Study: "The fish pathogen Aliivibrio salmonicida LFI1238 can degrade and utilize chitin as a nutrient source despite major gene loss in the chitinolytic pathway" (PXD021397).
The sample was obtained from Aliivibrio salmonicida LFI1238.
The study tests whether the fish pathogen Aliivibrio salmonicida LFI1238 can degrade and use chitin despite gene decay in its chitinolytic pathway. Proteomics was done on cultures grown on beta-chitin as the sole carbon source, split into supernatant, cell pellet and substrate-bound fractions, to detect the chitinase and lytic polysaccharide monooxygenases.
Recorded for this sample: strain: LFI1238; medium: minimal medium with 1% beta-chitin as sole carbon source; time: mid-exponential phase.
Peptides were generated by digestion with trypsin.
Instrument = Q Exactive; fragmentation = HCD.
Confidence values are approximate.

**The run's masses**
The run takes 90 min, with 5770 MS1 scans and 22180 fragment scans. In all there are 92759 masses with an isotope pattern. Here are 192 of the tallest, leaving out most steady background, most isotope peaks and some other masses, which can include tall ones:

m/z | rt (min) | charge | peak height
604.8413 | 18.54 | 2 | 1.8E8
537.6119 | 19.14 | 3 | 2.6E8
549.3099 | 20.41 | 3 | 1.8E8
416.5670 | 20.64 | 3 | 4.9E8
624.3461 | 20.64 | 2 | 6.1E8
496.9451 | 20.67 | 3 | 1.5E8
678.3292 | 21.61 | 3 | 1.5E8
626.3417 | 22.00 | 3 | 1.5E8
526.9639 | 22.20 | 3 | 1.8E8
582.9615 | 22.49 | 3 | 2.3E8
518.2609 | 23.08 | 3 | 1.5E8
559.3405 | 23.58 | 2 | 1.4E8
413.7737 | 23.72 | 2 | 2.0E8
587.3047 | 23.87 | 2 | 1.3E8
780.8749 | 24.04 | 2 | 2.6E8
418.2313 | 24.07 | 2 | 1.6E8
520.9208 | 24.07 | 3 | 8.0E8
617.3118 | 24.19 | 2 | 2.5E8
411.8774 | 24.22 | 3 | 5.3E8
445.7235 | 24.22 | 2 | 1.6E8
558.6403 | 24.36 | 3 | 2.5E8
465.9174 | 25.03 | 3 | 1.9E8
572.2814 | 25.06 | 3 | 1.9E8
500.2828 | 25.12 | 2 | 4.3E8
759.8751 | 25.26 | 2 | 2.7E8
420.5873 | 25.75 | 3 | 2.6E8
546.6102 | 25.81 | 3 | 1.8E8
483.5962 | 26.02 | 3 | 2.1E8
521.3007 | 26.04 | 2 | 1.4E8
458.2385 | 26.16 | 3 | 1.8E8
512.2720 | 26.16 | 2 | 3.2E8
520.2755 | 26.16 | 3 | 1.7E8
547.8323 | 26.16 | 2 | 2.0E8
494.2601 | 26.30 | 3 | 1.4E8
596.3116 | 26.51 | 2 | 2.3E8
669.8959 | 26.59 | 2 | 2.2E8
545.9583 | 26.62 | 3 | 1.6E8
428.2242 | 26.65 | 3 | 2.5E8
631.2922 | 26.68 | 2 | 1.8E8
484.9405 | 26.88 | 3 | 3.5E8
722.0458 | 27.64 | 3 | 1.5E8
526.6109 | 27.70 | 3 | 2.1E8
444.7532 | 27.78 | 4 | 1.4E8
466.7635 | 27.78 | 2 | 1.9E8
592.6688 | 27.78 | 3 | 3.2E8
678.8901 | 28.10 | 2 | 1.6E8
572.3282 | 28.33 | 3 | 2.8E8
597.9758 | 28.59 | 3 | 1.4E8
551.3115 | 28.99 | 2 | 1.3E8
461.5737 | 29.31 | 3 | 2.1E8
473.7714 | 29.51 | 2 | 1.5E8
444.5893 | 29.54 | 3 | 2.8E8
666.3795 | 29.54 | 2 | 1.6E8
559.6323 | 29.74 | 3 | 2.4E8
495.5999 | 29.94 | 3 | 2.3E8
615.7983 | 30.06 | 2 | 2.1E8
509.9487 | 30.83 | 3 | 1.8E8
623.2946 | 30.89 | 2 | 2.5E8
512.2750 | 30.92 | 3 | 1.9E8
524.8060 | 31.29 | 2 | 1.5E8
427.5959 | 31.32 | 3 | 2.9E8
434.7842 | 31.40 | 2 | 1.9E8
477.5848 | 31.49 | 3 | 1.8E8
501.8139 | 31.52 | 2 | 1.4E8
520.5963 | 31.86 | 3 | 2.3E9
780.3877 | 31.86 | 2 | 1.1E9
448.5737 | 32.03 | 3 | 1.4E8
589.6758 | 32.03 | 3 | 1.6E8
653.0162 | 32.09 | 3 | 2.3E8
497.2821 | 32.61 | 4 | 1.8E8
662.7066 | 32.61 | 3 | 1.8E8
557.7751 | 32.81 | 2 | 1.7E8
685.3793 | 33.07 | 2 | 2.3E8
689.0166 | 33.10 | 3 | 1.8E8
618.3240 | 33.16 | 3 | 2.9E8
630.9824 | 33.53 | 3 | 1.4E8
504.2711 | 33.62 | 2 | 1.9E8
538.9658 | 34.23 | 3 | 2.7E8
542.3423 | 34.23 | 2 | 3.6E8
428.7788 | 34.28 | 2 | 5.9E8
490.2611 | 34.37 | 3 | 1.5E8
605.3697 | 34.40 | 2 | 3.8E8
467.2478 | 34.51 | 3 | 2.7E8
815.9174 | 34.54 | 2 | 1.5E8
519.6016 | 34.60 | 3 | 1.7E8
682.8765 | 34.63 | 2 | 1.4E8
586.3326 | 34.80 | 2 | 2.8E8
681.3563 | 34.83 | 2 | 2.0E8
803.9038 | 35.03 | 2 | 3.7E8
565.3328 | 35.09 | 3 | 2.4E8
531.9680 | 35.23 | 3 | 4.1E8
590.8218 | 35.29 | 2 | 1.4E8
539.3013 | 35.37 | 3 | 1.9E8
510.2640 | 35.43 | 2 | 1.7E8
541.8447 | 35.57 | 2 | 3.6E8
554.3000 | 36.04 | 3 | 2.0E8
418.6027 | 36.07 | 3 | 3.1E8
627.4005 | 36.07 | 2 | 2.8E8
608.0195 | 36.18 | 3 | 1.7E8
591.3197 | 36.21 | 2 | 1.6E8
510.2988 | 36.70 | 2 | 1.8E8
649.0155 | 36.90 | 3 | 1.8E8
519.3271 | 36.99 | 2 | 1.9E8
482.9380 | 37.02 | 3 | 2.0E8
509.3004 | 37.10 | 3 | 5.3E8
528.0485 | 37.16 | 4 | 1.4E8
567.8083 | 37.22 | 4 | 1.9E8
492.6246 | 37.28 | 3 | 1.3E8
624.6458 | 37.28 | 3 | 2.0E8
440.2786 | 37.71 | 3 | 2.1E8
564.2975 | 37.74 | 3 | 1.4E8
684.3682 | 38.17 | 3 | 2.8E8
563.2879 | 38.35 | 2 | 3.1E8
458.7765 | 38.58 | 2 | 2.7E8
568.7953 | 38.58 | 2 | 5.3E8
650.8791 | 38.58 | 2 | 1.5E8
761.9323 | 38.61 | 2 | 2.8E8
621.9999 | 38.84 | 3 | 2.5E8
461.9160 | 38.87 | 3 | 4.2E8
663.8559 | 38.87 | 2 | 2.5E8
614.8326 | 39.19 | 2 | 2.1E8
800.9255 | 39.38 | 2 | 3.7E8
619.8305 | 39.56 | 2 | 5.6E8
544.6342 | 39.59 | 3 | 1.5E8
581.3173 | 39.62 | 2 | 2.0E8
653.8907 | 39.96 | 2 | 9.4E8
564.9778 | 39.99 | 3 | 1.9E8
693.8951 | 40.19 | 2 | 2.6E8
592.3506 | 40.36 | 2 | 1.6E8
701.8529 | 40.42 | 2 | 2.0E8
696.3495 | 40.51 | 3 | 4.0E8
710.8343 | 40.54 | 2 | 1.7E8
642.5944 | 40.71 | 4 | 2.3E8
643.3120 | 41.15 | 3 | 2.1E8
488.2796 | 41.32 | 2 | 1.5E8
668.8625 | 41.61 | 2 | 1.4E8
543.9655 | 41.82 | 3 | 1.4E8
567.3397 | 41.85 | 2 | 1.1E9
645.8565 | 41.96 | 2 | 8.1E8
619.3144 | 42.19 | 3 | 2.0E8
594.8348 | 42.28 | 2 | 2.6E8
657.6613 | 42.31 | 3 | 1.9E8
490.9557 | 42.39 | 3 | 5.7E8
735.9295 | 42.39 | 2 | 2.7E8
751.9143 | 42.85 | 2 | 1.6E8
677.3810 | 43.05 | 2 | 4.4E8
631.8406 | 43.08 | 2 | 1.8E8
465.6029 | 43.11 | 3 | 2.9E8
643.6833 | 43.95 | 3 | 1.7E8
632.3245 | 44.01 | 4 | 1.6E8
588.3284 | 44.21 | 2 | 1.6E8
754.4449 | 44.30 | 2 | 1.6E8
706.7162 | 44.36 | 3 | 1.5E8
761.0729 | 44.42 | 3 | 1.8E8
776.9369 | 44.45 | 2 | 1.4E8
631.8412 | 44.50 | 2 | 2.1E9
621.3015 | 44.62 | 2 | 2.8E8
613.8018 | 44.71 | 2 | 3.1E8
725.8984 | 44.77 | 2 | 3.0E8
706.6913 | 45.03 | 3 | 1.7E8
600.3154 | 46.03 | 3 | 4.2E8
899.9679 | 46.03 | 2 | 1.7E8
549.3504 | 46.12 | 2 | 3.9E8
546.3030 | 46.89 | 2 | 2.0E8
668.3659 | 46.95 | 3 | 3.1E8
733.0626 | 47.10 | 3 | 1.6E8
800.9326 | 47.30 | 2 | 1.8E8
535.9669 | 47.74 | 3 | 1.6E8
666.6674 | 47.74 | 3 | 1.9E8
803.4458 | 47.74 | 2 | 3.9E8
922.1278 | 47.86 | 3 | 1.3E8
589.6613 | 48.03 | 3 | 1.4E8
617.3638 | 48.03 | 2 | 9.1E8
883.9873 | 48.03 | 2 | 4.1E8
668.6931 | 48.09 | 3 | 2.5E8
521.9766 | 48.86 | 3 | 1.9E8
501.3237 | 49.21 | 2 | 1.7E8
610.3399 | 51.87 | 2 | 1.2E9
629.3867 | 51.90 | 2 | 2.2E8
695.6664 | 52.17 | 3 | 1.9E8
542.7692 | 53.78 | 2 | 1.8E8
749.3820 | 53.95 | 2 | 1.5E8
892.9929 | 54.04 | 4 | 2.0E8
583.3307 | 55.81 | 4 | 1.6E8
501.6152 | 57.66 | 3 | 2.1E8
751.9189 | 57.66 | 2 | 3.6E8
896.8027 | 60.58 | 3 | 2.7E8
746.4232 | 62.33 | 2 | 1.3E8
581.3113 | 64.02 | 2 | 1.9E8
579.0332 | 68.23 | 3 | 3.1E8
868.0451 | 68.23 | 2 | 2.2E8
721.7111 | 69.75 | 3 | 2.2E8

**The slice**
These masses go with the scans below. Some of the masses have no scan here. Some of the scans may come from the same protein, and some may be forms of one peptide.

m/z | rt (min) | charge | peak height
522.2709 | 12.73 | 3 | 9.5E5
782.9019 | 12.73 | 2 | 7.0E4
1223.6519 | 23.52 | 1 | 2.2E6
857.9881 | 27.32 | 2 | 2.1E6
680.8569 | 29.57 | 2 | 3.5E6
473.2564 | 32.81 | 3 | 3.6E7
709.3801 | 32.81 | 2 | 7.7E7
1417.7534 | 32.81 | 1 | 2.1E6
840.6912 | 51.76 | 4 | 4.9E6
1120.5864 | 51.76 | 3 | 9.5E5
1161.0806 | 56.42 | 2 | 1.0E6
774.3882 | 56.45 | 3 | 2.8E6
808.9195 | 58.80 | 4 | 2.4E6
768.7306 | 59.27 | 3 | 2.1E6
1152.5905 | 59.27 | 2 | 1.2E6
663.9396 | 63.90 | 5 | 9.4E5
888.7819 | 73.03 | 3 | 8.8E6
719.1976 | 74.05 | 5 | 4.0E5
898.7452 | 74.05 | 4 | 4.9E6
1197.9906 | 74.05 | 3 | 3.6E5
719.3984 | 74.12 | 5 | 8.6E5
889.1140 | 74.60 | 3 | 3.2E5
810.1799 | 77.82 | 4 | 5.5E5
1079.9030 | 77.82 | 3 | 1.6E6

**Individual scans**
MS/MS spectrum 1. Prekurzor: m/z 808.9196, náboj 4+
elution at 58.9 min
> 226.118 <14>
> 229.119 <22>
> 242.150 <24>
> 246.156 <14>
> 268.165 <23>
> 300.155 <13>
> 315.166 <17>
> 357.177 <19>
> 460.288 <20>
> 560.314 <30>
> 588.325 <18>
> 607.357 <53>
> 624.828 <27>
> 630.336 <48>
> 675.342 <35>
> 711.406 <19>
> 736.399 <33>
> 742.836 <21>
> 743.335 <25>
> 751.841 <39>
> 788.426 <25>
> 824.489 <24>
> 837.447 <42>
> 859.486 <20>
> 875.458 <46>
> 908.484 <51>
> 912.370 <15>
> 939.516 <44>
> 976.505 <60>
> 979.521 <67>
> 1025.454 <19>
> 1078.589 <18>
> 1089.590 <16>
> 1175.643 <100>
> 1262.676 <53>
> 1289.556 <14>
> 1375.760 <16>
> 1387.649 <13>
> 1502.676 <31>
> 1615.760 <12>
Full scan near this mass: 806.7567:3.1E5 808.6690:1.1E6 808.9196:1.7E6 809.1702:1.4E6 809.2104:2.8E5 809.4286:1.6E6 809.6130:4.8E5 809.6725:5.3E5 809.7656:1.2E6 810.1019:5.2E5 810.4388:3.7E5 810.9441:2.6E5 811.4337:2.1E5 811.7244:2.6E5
Top hit: VNTYLADHDTSGLDIQILSPVAATEFTLAR with an M+1 precursor
Confidence in the match: 0.98
Peak assignments:
229.119,internal LD
242.150,internal IQ
246.156,y2
268.165,internal PVA
300.155,internal LAD
315.166,b3
357.177,internal DIQ
460.288,y4
588.325,y11(2+)
607.357,y5
736.399,y6
742.836,b14-H2O(2+)
743.335,b14-NH3(2+)
751.841,b14(2+)
837.447,y7
908.484,y8
979.521,y9
1078.589,y10
1175.643,y11
1262.676,y12
1375.760,y13
1387.649,b13
1502.676,b14
1615.760,b15

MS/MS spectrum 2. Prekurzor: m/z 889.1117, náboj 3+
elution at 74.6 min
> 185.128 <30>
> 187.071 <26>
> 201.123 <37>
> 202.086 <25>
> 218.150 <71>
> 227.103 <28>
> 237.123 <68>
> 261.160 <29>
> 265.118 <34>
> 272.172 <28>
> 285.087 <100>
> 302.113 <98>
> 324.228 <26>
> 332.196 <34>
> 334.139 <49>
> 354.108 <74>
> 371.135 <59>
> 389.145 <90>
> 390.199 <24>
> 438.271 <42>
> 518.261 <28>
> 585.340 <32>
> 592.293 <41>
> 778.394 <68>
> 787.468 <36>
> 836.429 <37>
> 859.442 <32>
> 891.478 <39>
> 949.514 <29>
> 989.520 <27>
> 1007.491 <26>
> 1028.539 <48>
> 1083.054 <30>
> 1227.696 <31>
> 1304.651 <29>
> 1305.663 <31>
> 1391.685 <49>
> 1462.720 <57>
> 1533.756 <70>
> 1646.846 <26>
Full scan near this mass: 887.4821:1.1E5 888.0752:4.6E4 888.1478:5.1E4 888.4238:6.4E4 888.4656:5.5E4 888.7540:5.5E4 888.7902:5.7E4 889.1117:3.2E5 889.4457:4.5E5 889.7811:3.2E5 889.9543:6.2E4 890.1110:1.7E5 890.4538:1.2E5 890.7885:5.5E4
Top hit: WDSLGEFLALAASFEHLSVTTGN(+0.98)AK
Confidence in the match: 0.98
Peak assignments:
185.128,internal LA
187.071,internal GE
201.123,y2-NH3
218.150,y2
237.123,y5-H2O(2+)
261.160,internal FL
302.113,b2
332.196,internal FLA
334.139,internal GEF
371.135,b3-H2O
389.145,b3
390.199,y4
592.293,y6
778.394,y8
859.442,y17(2+)
891.478,y9
989.520,y19(2+)
1028.539,y10
1304.651,y12
1305.663,y12 iso1
1391.685,y13
1462.720,y14
1533.756,y15
1646.846,y16

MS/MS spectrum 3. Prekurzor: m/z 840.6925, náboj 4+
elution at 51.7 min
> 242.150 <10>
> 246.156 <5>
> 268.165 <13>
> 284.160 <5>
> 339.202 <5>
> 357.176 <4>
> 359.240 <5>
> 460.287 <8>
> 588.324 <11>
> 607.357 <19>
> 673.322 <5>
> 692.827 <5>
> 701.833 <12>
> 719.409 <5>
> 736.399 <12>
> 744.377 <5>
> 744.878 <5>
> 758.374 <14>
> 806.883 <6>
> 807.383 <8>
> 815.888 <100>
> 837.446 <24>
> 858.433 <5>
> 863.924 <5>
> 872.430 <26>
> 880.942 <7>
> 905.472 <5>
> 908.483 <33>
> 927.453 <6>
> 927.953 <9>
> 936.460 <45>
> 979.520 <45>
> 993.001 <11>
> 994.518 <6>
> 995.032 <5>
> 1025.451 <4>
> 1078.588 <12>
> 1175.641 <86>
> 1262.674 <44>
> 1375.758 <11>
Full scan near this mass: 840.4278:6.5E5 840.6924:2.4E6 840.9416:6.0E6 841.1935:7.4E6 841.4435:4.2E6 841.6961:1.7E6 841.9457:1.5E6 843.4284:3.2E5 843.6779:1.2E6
Top hit: KVNTYLADHDTSGLDIQILSPVAATEFTLAR
Confidence in the match: 0.99
Peak assignments:
242.150,internal IQ
246.156,y2
268.165,internal PVA
284.160,internal SPV
339.202,internal PVAA
357.176,internal DIQ
359.240,y3
460.287,y4
588.324,y11(2+)
607.357,y5
673.322,b12(2+)
692.827,b13-H2O(2+)
701.833,b13(2+)
719.409,b6
736.399,y6
758.374,b14(2+)
806.883,b15-H2O(2+)
807.383,b15-NH3(2+)
815.888,b15(2+)
837.446,y7
863.924,b16-NH3(2+)
872.430,b16(2+)
905.472,b8
908.483,y8
927.453,b17-H2O(2+)
927.953,b17-NH3(2+)
936.460,b17(2+)
979.520,y9
993.001,b18(2+)
1078.588,y10
1175.641,y11
1262.674,y12
1375.758,y13

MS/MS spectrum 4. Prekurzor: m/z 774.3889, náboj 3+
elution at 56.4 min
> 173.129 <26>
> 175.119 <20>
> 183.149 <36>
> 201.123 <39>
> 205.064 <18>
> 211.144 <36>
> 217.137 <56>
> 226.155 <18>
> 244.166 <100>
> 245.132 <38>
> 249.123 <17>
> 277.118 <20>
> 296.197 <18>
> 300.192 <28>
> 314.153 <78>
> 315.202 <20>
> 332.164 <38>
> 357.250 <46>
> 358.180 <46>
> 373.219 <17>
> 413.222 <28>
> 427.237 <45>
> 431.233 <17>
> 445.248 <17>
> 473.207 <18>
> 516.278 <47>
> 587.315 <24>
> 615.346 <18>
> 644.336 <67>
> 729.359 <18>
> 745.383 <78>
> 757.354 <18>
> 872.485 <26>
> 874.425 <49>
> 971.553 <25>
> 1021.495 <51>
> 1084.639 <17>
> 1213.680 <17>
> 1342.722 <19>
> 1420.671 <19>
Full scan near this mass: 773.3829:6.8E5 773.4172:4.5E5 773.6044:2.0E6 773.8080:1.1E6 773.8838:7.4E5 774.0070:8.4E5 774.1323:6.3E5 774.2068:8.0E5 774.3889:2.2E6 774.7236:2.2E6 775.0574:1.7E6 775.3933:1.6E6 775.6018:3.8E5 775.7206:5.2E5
Top hit: MLSIVPLM(+15.99)N(+0.98)GGGLFETGAGGSAPK
Confidence in the match: 0.90
Peak assignments:
173.129,internal LS-CO
183.149,internal PL-CO
201.123,internal LS
211.144,internal PL
217.137,a2
226.155,y2-H2O
244.166,y2
245.132,b2
249.123,internal FE-CO
277.118,internal FE
300.192,internal SIV
314.153,b3-H2O
315.202,y3
332.164,b3
358.180,internal PLM(+15.99)
427.237,b4-H2O
445.248,b4
473.207,internal PLM(+15.99)N(+0.98)
516.278,y6
587.315,y7
644.336,y8
745.383,y9
874.425,y10
1021.495,y11
1420.671,y16

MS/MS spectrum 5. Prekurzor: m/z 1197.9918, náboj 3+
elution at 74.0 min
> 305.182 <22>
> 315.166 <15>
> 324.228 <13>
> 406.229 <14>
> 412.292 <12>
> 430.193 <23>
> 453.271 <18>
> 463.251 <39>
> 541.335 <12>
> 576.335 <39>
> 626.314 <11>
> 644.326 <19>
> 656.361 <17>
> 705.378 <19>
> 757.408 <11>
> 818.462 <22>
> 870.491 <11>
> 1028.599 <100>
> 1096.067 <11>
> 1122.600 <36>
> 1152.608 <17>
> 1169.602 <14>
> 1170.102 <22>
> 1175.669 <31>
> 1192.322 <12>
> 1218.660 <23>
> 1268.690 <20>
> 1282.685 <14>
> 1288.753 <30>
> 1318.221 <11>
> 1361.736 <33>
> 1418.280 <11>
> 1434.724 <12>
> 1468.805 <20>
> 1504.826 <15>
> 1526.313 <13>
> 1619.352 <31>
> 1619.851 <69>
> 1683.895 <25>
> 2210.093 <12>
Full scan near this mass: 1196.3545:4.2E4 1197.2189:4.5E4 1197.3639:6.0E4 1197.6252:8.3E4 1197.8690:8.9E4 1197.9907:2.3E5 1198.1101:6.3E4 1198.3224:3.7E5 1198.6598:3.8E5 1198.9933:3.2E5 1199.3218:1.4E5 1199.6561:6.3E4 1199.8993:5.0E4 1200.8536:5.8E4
Top hit: IIKGEDTISVTGNVLRDYLTDLFPILELGTSAK
Confidence in the match: 0.99
Peak assignments:
305.182,y3
315.166,internal KGE
324.228,internal PIL
406.229,y4
412.292,b4
430.193,internal KGED
453.271,internal PILE
463.251,y5
541.335,b5
576.335,y6
656.361,b6
705.378,y7
757.408,b7
818.462,y8
870.491,b8
1028.599,y10
1122.600,y31(3+)
1152.608,b21(2+)
1175.669,y11
1192.322,precursor-NH3(3+)
1268.690,y23(2+)
1282.685,b23(2+)
1288.753,y12
1318.221,y24(2+)
1361.736,y25(2+)
1418.280,y26(2+)
1468.805,y27(2+)
1504.826,y14
1526.313,y28(2+)
1619.352,y30(2+)
1619.851,y30(2+) iso1

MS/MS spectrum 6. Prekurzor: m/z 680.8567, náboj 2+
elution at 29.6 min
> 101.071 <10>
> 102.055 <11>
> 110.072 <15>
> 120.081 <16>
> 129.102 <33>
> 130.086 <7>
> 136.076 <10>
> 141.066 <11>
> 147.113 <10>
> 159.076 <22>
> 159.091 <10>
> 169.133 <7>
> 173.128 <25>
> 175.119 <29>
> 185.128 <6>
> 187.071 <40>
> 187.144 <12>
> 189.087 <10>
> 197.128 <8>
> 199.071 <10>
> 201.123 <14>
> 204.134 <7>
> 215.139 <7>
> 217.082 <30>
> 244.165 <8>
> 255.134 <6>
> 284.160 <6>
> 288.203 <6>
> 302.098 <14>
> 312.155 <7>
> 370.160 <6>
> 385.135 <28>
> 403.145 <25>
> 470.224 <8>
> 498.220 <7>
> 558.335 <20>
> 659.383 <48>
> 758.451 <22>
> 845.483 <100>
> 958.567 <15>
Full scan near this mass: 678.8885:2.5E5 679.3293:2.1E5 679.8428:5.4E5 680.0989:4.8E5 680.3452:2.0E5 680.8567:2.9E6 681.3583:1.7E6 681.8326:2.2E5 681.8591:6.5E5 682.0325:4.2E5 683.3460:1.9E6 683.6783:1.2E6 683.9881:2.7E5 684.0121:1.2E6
Top hit: GEDTISVTGNVLR
Confidence in the match: 0.99
Peak assignments:
102.055,E immonium
159.076,a2
173.128,internal IS-CO
175.119,y1
187.071,b2
187.144,internal TI-CO
189.087,internal DT-CO
197.128,internal TI-H2O
199.071,internal DT-H2O
201.123,internal IS
215.139,internal TI
217.082,internal DT
288.203,y2
302.098,b3
385.135,b4-H2O
403.145,b4
498.220,b5-H2O
558.335,y5
659.383,y6
758.451,y7
845.483,y8
958.567,y9

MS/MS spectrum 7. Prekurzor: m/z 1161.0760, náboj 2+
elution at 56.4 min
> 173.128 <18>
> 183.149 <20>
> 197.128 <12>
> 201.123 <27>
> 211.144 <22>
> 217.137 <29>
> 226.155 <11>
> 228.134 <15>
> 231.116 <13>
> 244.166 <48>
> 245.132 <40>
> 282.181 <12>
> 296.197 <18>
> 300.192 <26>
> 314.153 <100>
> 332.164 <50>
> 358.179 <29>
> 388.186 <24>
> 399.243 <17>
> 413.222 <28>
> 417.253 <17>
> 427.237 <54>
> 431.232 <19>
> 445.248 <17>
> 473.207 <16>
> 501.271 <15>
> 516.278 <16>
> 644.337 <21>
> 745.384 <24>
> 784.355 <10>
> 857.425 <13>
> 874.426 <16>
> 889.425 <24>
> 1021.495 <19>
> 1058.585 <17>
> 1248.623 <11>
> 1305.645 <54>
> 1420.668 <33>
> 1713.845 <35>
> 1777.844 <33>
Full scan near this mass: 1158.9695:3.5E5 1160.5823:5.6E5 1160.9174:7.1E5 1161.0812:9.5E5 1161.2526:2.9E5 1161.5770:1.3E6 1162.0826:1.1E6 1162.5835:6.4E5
Same neutral mass as scan 4, at another charge and at about the same time. Shared peaks include scan 4's b4, y2, y6, y8, y9, y10, y11 and y16.
Top hit: MLSIVPLM(+15.99)N(+0.98)GGGLFETGAGGSAPK
Confidence in the match: 0.99
Peak assignments:
173.128,internal LS-CO
183.149,internal PL-CO
197.128,internal VP
201.123,internal LS
211.144,internal PL
217.137,a2
226.155,y2-H2O
228.134,internal GGL
244.166,y2
245.132,b2
282.181,internal SIV-H2O
300.192,internal SIV
314.153,b3-H2O
332.164,b3
358.179,internal PLM(+15.99)
417.253,a4
427.237,b4-H2O
445.248,b4
473.207,internal PLM(+15.99)N(+0.98)
516.278,y6
644.337,y8
745.384,y9
784.355,y17(2+)
857.425,y19-CH4SO(2+)
874.426,y10
889.425,y19(2+)
1021.495,y11
1248.623,y14
1305.645,y15
1420.668,y16
1713.845,y19-CH4SO
1777.844,y19

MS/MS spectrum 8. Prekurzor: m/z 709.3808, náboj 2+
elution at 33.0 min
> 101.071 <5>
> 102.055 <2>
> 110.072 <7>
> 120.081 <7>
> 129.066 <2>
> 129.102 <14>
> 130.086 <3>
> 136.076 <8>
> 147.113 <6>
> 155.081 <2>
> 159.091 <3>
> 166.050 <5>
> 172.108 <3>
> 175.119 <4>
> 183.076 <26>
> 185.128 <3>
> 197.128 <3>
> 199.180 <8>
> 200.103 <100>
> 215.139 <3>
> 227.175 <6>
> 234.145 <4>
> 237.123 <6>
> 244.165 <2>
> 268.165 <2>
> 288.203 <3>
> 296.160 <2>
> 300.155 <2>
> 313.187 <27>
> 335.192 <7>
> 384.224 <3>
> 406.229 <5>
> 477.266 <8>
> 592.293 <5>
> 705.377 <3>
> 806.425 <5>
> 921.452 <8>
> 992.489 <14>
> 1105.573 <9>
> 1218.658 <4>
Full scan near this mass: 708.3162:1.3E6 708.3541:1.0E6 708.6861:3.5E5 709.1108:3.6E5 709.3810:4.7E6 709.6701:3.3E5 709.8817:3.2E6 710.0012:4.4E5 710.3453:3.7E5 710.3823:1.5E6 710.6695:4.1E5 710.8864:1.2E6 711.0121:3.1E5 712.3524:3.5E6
Top hit: AQILADTLDAATSK
Confidence in the match: 0.99
Peak assignments:
101.071,Q immonium
129.102,y1-H2O
130.086,y1-NH3
147.113,y1
172.108,a2
183.076,b2-NH3
185.128,internal LA
197.128,internal TL-H2O
199.180,internal IL-CO
200.103,b2
215.139,internal TL
227.175,internal IL
234.145,y2
296.160,b3-NH3
300.155,internal LAD
313.187,b3
335.192,y3
406.229,y4
477.266,y5
592.293,y6
705.377,y7
806.425,y8
921.452,y9
992.489,y10
1105.573,y11
1218.658,y12

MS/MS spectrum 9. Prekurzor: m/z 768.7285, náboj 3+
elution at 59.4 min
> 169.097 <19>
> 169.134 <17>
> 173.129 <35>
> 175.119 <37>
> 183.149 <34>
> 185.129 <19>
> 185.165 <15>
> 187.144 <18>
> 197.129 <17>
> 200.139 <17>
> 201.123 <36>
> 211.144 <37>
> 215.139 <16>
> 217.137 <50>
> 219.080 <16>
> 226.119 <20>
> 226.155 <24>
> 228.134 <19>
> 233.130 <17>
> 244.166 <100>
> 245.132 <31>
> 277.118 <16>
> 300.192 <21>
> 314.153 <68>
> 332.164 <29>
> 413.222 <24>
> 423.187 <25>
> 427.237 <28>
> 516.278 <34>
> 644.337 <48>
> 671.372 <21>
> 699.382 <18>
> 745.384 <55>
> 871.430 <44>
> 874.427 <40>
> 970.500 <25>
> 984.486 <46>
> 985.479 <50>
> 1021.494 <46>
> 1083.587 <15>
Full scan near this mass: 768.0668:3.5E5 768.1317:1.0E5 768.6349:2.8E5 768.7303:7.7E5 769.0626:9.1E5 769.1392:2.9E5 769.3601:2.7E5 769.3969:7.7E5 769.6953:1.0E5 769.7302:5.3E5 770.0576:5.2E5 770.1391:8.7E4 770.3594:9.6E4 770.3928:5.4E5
Compared with scan 7, the neutral mass is about 16.97 Da lighter. Recurring here: scan 7's b2, b3, y2, y6, y8, y9, y10 and y11.
Top hit: MLSIVPLMNGGGLFETGAGGSAPK
Confidence in the match: 0.90
Peak assignments:
169.097,internal AP
169.134,internal VP-CO
173.129,internal LS-CO
183.149,internal PL-CO
197.129,internal VP
201.123,internal LS
211.144,internal PL
217.137,a2
226.155,y2-H2O
228.134,internal GGL
244.166,y2
245.132,b2
277.118,internal FE
300.192,internal SIV
314.153,b3-H2O
332.164,b3
427.237,b4-H2O
516.278,y6
644.337,y8
745.384,y9
874.427,y10
1021.494,y11

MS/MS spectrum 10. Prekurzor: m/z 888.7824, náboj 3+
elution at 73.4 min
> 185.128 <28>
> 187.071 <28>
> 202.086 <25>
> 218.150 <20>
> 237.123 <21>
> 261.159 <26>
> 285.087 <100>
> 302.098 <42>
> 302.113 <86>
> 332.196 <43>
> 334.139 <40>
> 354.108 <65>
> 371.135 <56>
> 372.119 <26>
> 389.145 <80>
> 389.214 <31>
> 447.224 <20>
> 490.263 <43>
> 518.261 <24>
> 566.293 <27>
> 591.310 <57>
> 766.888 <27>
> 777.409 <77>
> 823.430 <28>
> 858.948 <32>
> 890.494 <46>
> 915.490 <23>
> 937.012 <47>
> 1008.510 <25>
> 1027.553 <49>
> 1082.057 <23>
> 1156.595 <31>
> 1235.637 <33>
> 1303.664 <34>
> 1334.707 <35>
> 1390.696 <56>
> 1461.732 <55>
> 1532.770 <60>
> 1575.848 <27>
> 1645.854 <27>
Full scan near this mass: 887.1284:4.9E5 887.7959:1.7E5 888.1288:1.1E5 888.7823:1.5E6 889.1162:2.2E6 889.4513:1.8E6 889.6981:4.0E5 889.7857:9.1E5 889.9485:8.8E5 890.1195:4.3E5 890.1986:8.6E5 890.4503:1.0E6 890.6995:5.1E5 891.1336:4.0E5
Relative to scan 2, the neutral mass is about 0.99 Da lighter. Recurring here: scan 2's b2, b3 and y2. Shifted by that mass: scan 2's y4 to 389.214, y6 to 591.310, y8 to 777.409, y9 to 890.494, y10 to 1027.553.
Top hit: WDSLGEFLALAASFEHLSVTTGNAK
Confidence in the match: 0.99
Peak assignments:
185.128,internal LA
187.071,internal GE
218.150,y2
237.123,y5-NH3(2+)
261.159,internal FL
302.113,b2
332.196,y3
334.139,internal GEF
371.135,b3-H2O
389.145,b3
389.214,y4
447.224,internal LGEF
490.263,y5
591.310,y6
766.888,y15(2+)
777.409,y8
823.430,y16(2+)
858.948,y17(2+)
890.494,y9
915.490,y18(2+)
1027.553,y10
1082.057,y21(2+)
1156.595,y11
1303.664,y12
1390.696,y13
1461.732,y14
1532.770,y15
1645.854,y16

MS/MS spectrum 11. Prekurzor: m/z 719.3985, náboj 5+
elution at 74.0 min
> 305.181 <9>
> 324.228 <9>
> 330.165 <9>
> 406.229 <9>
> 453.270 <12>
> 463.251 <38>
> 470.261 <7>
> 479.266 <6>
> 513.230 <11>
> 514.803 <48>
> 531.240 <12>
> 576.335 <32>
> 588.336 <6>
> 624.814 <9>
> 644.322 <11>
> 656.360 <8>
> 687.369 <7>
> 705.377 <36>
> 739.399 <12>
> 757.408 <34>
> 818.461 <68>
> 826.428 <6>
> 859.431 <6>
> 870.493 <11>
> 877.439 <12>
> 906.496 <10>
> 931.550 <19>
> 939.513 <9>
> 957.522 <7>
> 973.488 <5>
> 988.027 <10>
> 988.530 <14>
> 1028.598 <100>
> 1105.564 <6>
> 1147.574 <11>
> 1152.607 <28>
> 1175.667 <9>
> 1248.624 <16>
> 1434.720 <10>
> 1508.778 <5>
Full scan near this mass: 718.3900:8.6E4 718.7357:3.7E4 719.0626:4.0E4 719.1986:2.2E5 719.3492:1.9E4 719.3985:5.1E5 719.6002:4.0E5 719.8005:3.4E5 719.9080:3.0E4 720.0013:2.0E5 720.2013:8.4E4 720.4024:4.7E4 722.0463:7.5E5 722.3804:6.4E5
Top hit: IIKGEDTISVTGNVLRDYLTDLFPILELGTSAK with an M+1 precursor
Confidence in the match: 0.99
Peak assignments:
305.181,y3
324.228,internal PIL
330.165,internal DTI
406.229,y4
453.270,internal PILE
463.251,y5
470.261,b9-H2O(2+)
479.266,b9(2+)
514.803,y10(2+)
576.335,y6
588.336,y11(2+)
656.360,b6
687.369,y7-H2O
705.377,y7
739.399,b7-H2O
757.408,b7
818.461,y8
870.493,b8
906.496,b17(2+)
931.550,y9
939.513,b9-H2O
957.522,b9
988.027,b18(2+)
988.530,b18(2+) iso1
1028.598,y10
1152.607,b21(2+)
1175.667,y11

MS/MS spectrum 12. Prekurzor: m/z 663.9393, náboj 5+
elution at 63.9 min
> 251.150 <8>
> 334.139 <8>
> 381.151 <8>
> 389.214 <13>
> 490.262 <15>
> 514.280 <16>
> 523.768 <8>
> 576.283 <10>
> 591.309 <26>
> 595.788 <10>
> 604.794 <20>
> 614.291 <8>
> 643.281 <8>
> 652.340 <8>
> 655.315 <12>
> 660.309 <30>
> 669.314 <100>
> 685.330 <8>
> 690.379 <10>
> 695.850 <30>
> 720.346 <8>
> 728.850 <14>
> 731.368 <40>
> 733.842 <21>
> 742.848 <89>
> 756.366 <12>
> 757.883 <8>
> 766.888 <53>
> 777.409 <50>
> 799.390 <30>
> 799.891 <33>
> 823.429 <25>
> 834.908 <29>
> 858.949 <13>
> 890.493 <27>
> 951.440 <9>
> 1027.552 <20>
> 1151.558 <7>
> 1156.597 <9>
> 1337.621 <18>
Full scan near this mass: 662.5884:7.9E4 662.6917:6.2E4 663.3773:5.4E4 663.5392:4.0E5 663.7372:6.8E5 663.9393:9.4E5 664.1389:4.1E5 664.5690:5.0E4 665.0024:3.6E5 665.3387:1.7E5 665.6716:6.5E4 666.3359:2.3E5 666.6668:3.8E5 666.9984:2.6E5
Top hit: ENHLRWDSLGEFLALAASFEHLSVTTGNAK with an M+2 precursor
Confidence in the match: 0.99
Peak assignments:
251.150,internal HL
334.139,internal GEF
381.151,b3
389.214,y4
490.262,y5
514.280,y10(2+)
576.283,b9(2+)
591.309,y6
595.788,b10-H2O(2+)
604.794,b10(2+)
652.340,y12(2+)
660.309,b11-H2O(2+)
669.314,b11(2+)
690.379,y7
695.850,y13(2+)
731.368,y14(2+)
733.842,b12-H2O(2+)
742.848,b12(2+)
757.883,y15-H2O(2+)
766.888,y15(2+)
777.409,y8
799.390,b13(2+)
799.891,b13(2+) iso1
823.429,y16(2+)
834.908,b14(2+)
858.949,y17(2+)
890.493,y9
951.440,b7
1027.552,y10
1151.558,b9
1156.597,y11
1337.621,b11

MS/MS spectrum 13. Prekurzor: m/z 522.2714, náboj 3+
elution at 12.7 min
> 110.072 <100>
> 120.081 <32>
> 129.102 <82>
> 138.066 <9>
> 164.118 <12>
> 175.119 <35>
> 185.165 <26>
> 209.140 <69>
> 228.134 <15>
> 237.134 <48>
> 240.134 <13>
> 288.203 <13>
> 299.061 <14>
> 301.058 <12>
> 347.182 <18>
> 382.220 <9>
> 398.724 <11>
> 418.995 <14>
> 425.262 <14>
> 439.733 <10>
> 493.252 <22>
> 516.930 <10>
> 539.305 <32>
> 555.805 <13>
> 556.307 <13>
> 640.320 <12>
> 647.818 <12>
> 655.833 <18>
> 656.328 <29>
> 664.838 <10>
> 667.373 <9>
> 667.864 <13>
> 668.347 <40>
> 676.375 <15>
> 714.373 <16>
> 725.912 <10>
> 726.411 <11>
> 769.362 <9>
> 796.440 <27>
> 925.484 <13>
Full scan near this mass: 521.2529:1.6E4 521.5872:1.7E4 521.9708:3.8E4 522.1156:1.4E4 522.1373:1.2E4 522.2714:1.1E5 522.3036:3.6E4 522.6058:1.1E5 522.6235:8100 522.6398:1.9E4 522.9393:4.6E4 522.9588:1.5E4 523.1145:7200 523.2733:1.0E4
Top hit: HVQQFEKENHLR
Confidence in the match: 0.99
Peak assignments:
110.072,H immonium
120.081,F immonium
175.119,y1
209.140,a2
228.134,internal VQ
237.134,b2
288.203,y2
347.182,b3-H2O
398.724,y6(2+)
425.262,y3
493.252,b4
539.305,y4
640.320,b5
655.833,y10-H2O(2+)
656.328,y10-NH3(2+)
664.838,y10(2+)
668.347,y5
714.373,y11(2+)
769.362,b6
796.440,y6
925.484,y7

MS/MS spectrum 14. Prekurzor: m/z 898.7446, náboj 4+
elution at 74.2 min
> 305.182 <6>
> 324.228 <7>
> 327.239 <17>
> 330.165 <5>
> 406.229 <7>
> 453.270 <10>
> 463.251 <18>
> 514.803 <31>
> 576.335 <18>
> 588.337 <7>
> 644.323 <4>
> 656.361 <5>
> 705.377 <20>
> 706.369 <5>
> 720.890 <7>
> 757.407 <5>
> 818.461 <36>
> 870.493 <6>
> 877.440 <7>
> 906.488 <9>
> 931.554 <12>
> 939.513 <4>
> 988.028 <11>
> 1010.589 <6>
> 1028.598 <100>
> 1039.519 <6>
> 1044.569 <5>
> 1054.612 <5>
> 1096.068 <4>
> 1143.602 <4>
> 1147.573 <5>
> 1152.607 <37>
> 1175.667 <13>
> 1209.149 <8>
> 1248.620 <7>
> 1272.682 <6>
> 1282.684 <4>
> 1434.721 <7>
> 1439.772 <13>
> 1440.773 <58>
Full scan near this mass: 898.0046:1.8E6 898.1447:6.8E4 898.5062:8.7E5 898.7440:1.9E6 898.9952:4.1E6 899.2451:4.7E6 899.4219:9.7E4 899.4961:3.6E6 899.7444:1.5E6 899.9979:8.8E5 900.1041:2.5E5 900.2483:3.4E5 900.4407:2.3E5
Same neutral mass as scan 5, at another charge and at about the same time. Shared peaks include that scan's y3, y4, y5, y6, y7, y8, y10 and y11.
Top hit: IIKGEDTISVTGNVLRDYLTDLFPILELGTSAK
Confidence in the match: 0.99
Peak assignments:
305.182,y3
324.228,internal PIL
330.165,internal DTI
406.229,y4
453.270,internal PILE
463.251,y5
514.803,y10(2+)
576.335,y6
588.337,y11(2+)
656.361,b6
705.377,y7
757.407,b7
818.461,y8
870.493,b8
906.488,b17(2+)
931.554,y9
939.513,b9-H2O
988.028,b18(2+)
1010.589,y10-H2O
1028.598,y10
1044.569,b19(2+)
1143.602,b21-H2O(2+)
1152.607,b21(2+)
1175.667,y11
1209.149,b22(2+)
1282.684,b23(2+)

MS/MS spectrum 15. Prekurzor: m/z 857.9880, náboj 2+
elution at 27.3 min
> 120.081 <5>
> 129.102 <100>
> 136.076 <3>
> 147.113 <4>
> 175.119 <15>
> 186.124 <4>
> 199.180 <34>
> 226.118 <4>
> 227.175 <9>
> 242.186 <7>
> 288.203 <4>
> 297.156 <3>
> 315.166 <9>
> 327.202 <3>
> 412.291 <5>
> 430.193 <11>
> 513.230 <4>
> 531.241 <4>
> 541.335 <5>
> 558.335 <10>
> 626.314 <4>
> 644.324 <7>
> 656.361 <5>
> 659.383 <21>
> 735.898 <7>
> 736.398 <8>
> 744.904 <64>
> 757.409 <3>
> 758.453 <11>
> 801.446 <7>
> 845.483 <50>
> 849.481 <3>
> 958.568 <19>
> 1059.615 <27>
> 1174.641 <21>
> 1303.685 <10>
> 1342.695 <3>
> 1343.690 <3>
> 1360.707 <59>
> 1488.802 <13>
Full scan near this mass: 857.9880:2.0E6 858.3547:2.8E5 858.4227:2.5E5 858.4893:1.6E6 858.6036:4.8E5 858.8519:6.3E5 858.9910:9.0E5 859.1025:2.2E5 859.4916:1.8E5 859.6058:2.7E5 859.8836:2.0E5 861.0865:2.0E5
Compared with scan 6, the neutral mass is about 354.26 Da heavier. Shared peaks include scan 6's y1, y2, y5, y6, y7, y8 and y9. Shifted by that mass: scan 6's b2 to 541.335 (b5 here), b3 to 656.361 (b6 here), b4 to 757.409 (b7 here).
Top hit: IIKGEDTISVTGNVLR
Confidence in the match: 0.99
Peak assignments:
175.119,y1
186.124,internal KG
199.180,a2
227.175,b2
242.186,internal IK
288.203,y2
297.156,internal KGE-H2O
315.166,internal KGE
327.202,internal NVL
412.291,b4
430.193,internal KGED
541.335,b5
558.335,y5
656.361,b6
659.383,y6
735.898,y14-H2O(2+)
736.398,y14-NH3(2+)
744.904,y14(2+)
757.409,b7
758.453,y7
801.446,y15(2+)
845.483,y8
849.481,precursor-NH3(2+)
958.568,y9
1059.615,y10
1174.641,y11
1303.685,y12
1342.695,y13-H2O
1343.690,y13-NH3
1360.707,y13
1488.802,y14

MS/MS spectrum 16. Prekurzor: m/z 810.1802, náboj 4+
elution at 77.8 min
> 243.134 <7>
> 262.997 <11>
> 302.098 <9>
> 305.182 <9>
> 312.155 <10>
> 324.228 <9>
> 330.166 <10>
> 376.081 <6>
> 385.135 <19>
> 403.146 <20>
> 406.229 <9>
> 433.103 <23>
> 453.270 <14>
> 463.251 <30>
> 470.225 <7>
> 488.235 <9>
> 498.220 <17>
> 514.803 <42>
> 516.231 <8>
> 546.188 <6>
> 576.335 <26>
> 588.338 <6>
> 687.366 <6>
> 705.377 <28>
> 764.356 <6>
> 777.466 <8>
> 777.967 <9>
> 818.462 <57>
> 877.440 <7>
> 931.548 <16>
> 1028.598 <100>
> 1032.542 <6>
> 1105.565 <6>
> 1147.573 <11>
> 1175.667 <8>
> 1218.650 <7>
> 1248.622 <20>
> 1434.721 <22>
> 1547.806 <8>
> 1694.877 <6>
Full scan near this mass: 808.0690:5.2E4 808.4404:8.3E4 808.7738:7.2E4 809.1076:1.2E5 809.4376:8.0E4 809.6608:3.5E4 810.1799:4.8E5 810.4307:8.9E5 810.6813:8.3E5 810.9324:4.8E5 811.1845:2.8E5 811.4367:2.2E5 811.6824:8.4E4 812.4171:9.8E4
Against scan 14, the neutral mass is about 354.26 Da lighter. Shared peaks include scan 14's y6, y7, y8, y9, y10, y10(2+), y11 and y11(2+). Shifted by that mass: that scan's b6 to 302.098 (b3 here), b7 to 403.146 (b4 here), b8 to 516.231 (b5 here).
Top hit: GEDTISVTGNVLRDYLTDLFPILELGTSAK
Confidence in the match: 0.90
Peak assignments:
243.134,internal LE
302.098,b3
305.182,y3
312.155,internal DTI-H2O
324.228,internal PIL
330.166,internal DTI
385.135,b4-H2O
403.146,b4
406.229,y4
453.270,internal PILE
463.251,y5
488.235,a5
498.220,b5-H2O
514.803,y10(2+)
516.231,b5
576.335,y6
588.338,y11(2+)
687.366,y7-H2O
705.377,y7
818.462,y8
931.548,y9
1028.598,y10
1175.667,y11

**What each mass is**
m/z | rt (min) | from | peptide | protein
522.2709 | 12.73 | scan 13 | HVQQFEKENHLR | icd
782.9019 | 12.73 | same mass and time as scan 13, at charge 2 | HVQQFEKENHLR | icd
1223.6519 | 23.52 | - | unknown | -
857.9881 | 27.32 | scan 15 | IIKGEDTISVTGNVLR | icd
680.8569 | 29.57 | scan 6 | GEDTISVTGNVLR | icd
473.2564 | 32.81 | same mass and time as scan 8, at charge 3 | AQILADTLDAATSK | icd
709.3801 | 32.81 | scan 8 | AQILADTLDAATSK | icd
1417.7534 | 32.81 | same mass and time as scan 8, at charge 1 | AQILADTLDAATSK | icd
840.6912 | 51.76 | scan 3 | KVNTYLADHDTSGLDIQILSPVAATEFTLAR | icd
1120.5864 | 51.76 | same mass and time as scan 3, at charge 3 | KVNTYLADHDTSGLDIQILSPVAATEFTLAR | icd
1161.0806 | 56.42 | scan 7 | MLSIVPLM(+15.99)N(+0.98)GGGLFETGAGGSAPK | icd
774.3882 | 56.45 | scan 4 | MLSIVPLM(+15.99)N(+0.98)GGGLFETGAGGSAPK | icd
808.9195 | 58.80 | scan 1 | VNTYLADHDTSGLDIQILSPVAATEFTLAR with an M+1 precursor | icd
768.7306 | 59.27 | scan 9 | MLSIVPLMNGGGLFETGAGGSAPK | icd
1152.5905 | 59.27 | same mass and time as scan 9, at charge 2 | MLSIVPLMNGGGLFETGAGGSAPK | icd
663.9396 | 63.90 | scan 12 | ENHLRWDSLGEFLALAASFEHLSVTTGNAK with an M+2 precursor | icd
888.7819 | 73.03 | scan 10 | WDSLGEFLALAASFEHLSVTTGNAK | icd
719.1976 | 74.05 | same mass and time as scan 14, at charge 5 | IIKGEDTISVTGNVLRDYLTDLFPILELGTSAK | icd
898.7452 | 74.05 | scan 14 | IIKGEDTISVTGNVLRDYLTDLFPILELGTSAK | icd
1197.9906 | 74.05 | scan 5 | IIKGEDTISVTGNVLRDYLTDLFPILELGTSAK | icd
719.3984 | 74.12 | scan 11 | IIKGEDTISVTGNVLRDYLTDLFPILELGTSAK with an M+1 precursor | icd
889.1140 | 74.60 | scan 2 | WDSLGEFLALAASFEHLSVTTGN(+0.98)AK | icd
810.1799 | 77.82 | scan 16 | GEDTISVTGNVLRDYLTDLFPILELGTSAK | icd
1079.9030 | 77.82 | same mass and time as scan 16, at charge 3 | GEDTISVTGNVLRDYLTDLFPILELGTSAK | icd

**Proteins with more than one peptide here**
- Scans 1, 2, 3, 4, 5, 6, 7, 8, 9, 10, 11, 12, 13, 14, 15 and 16: 11 peptides of Isocitrate dehydrogenase [NADP] (icd, B6EIM0). These scans cover residues 503-641 of its 742 residues.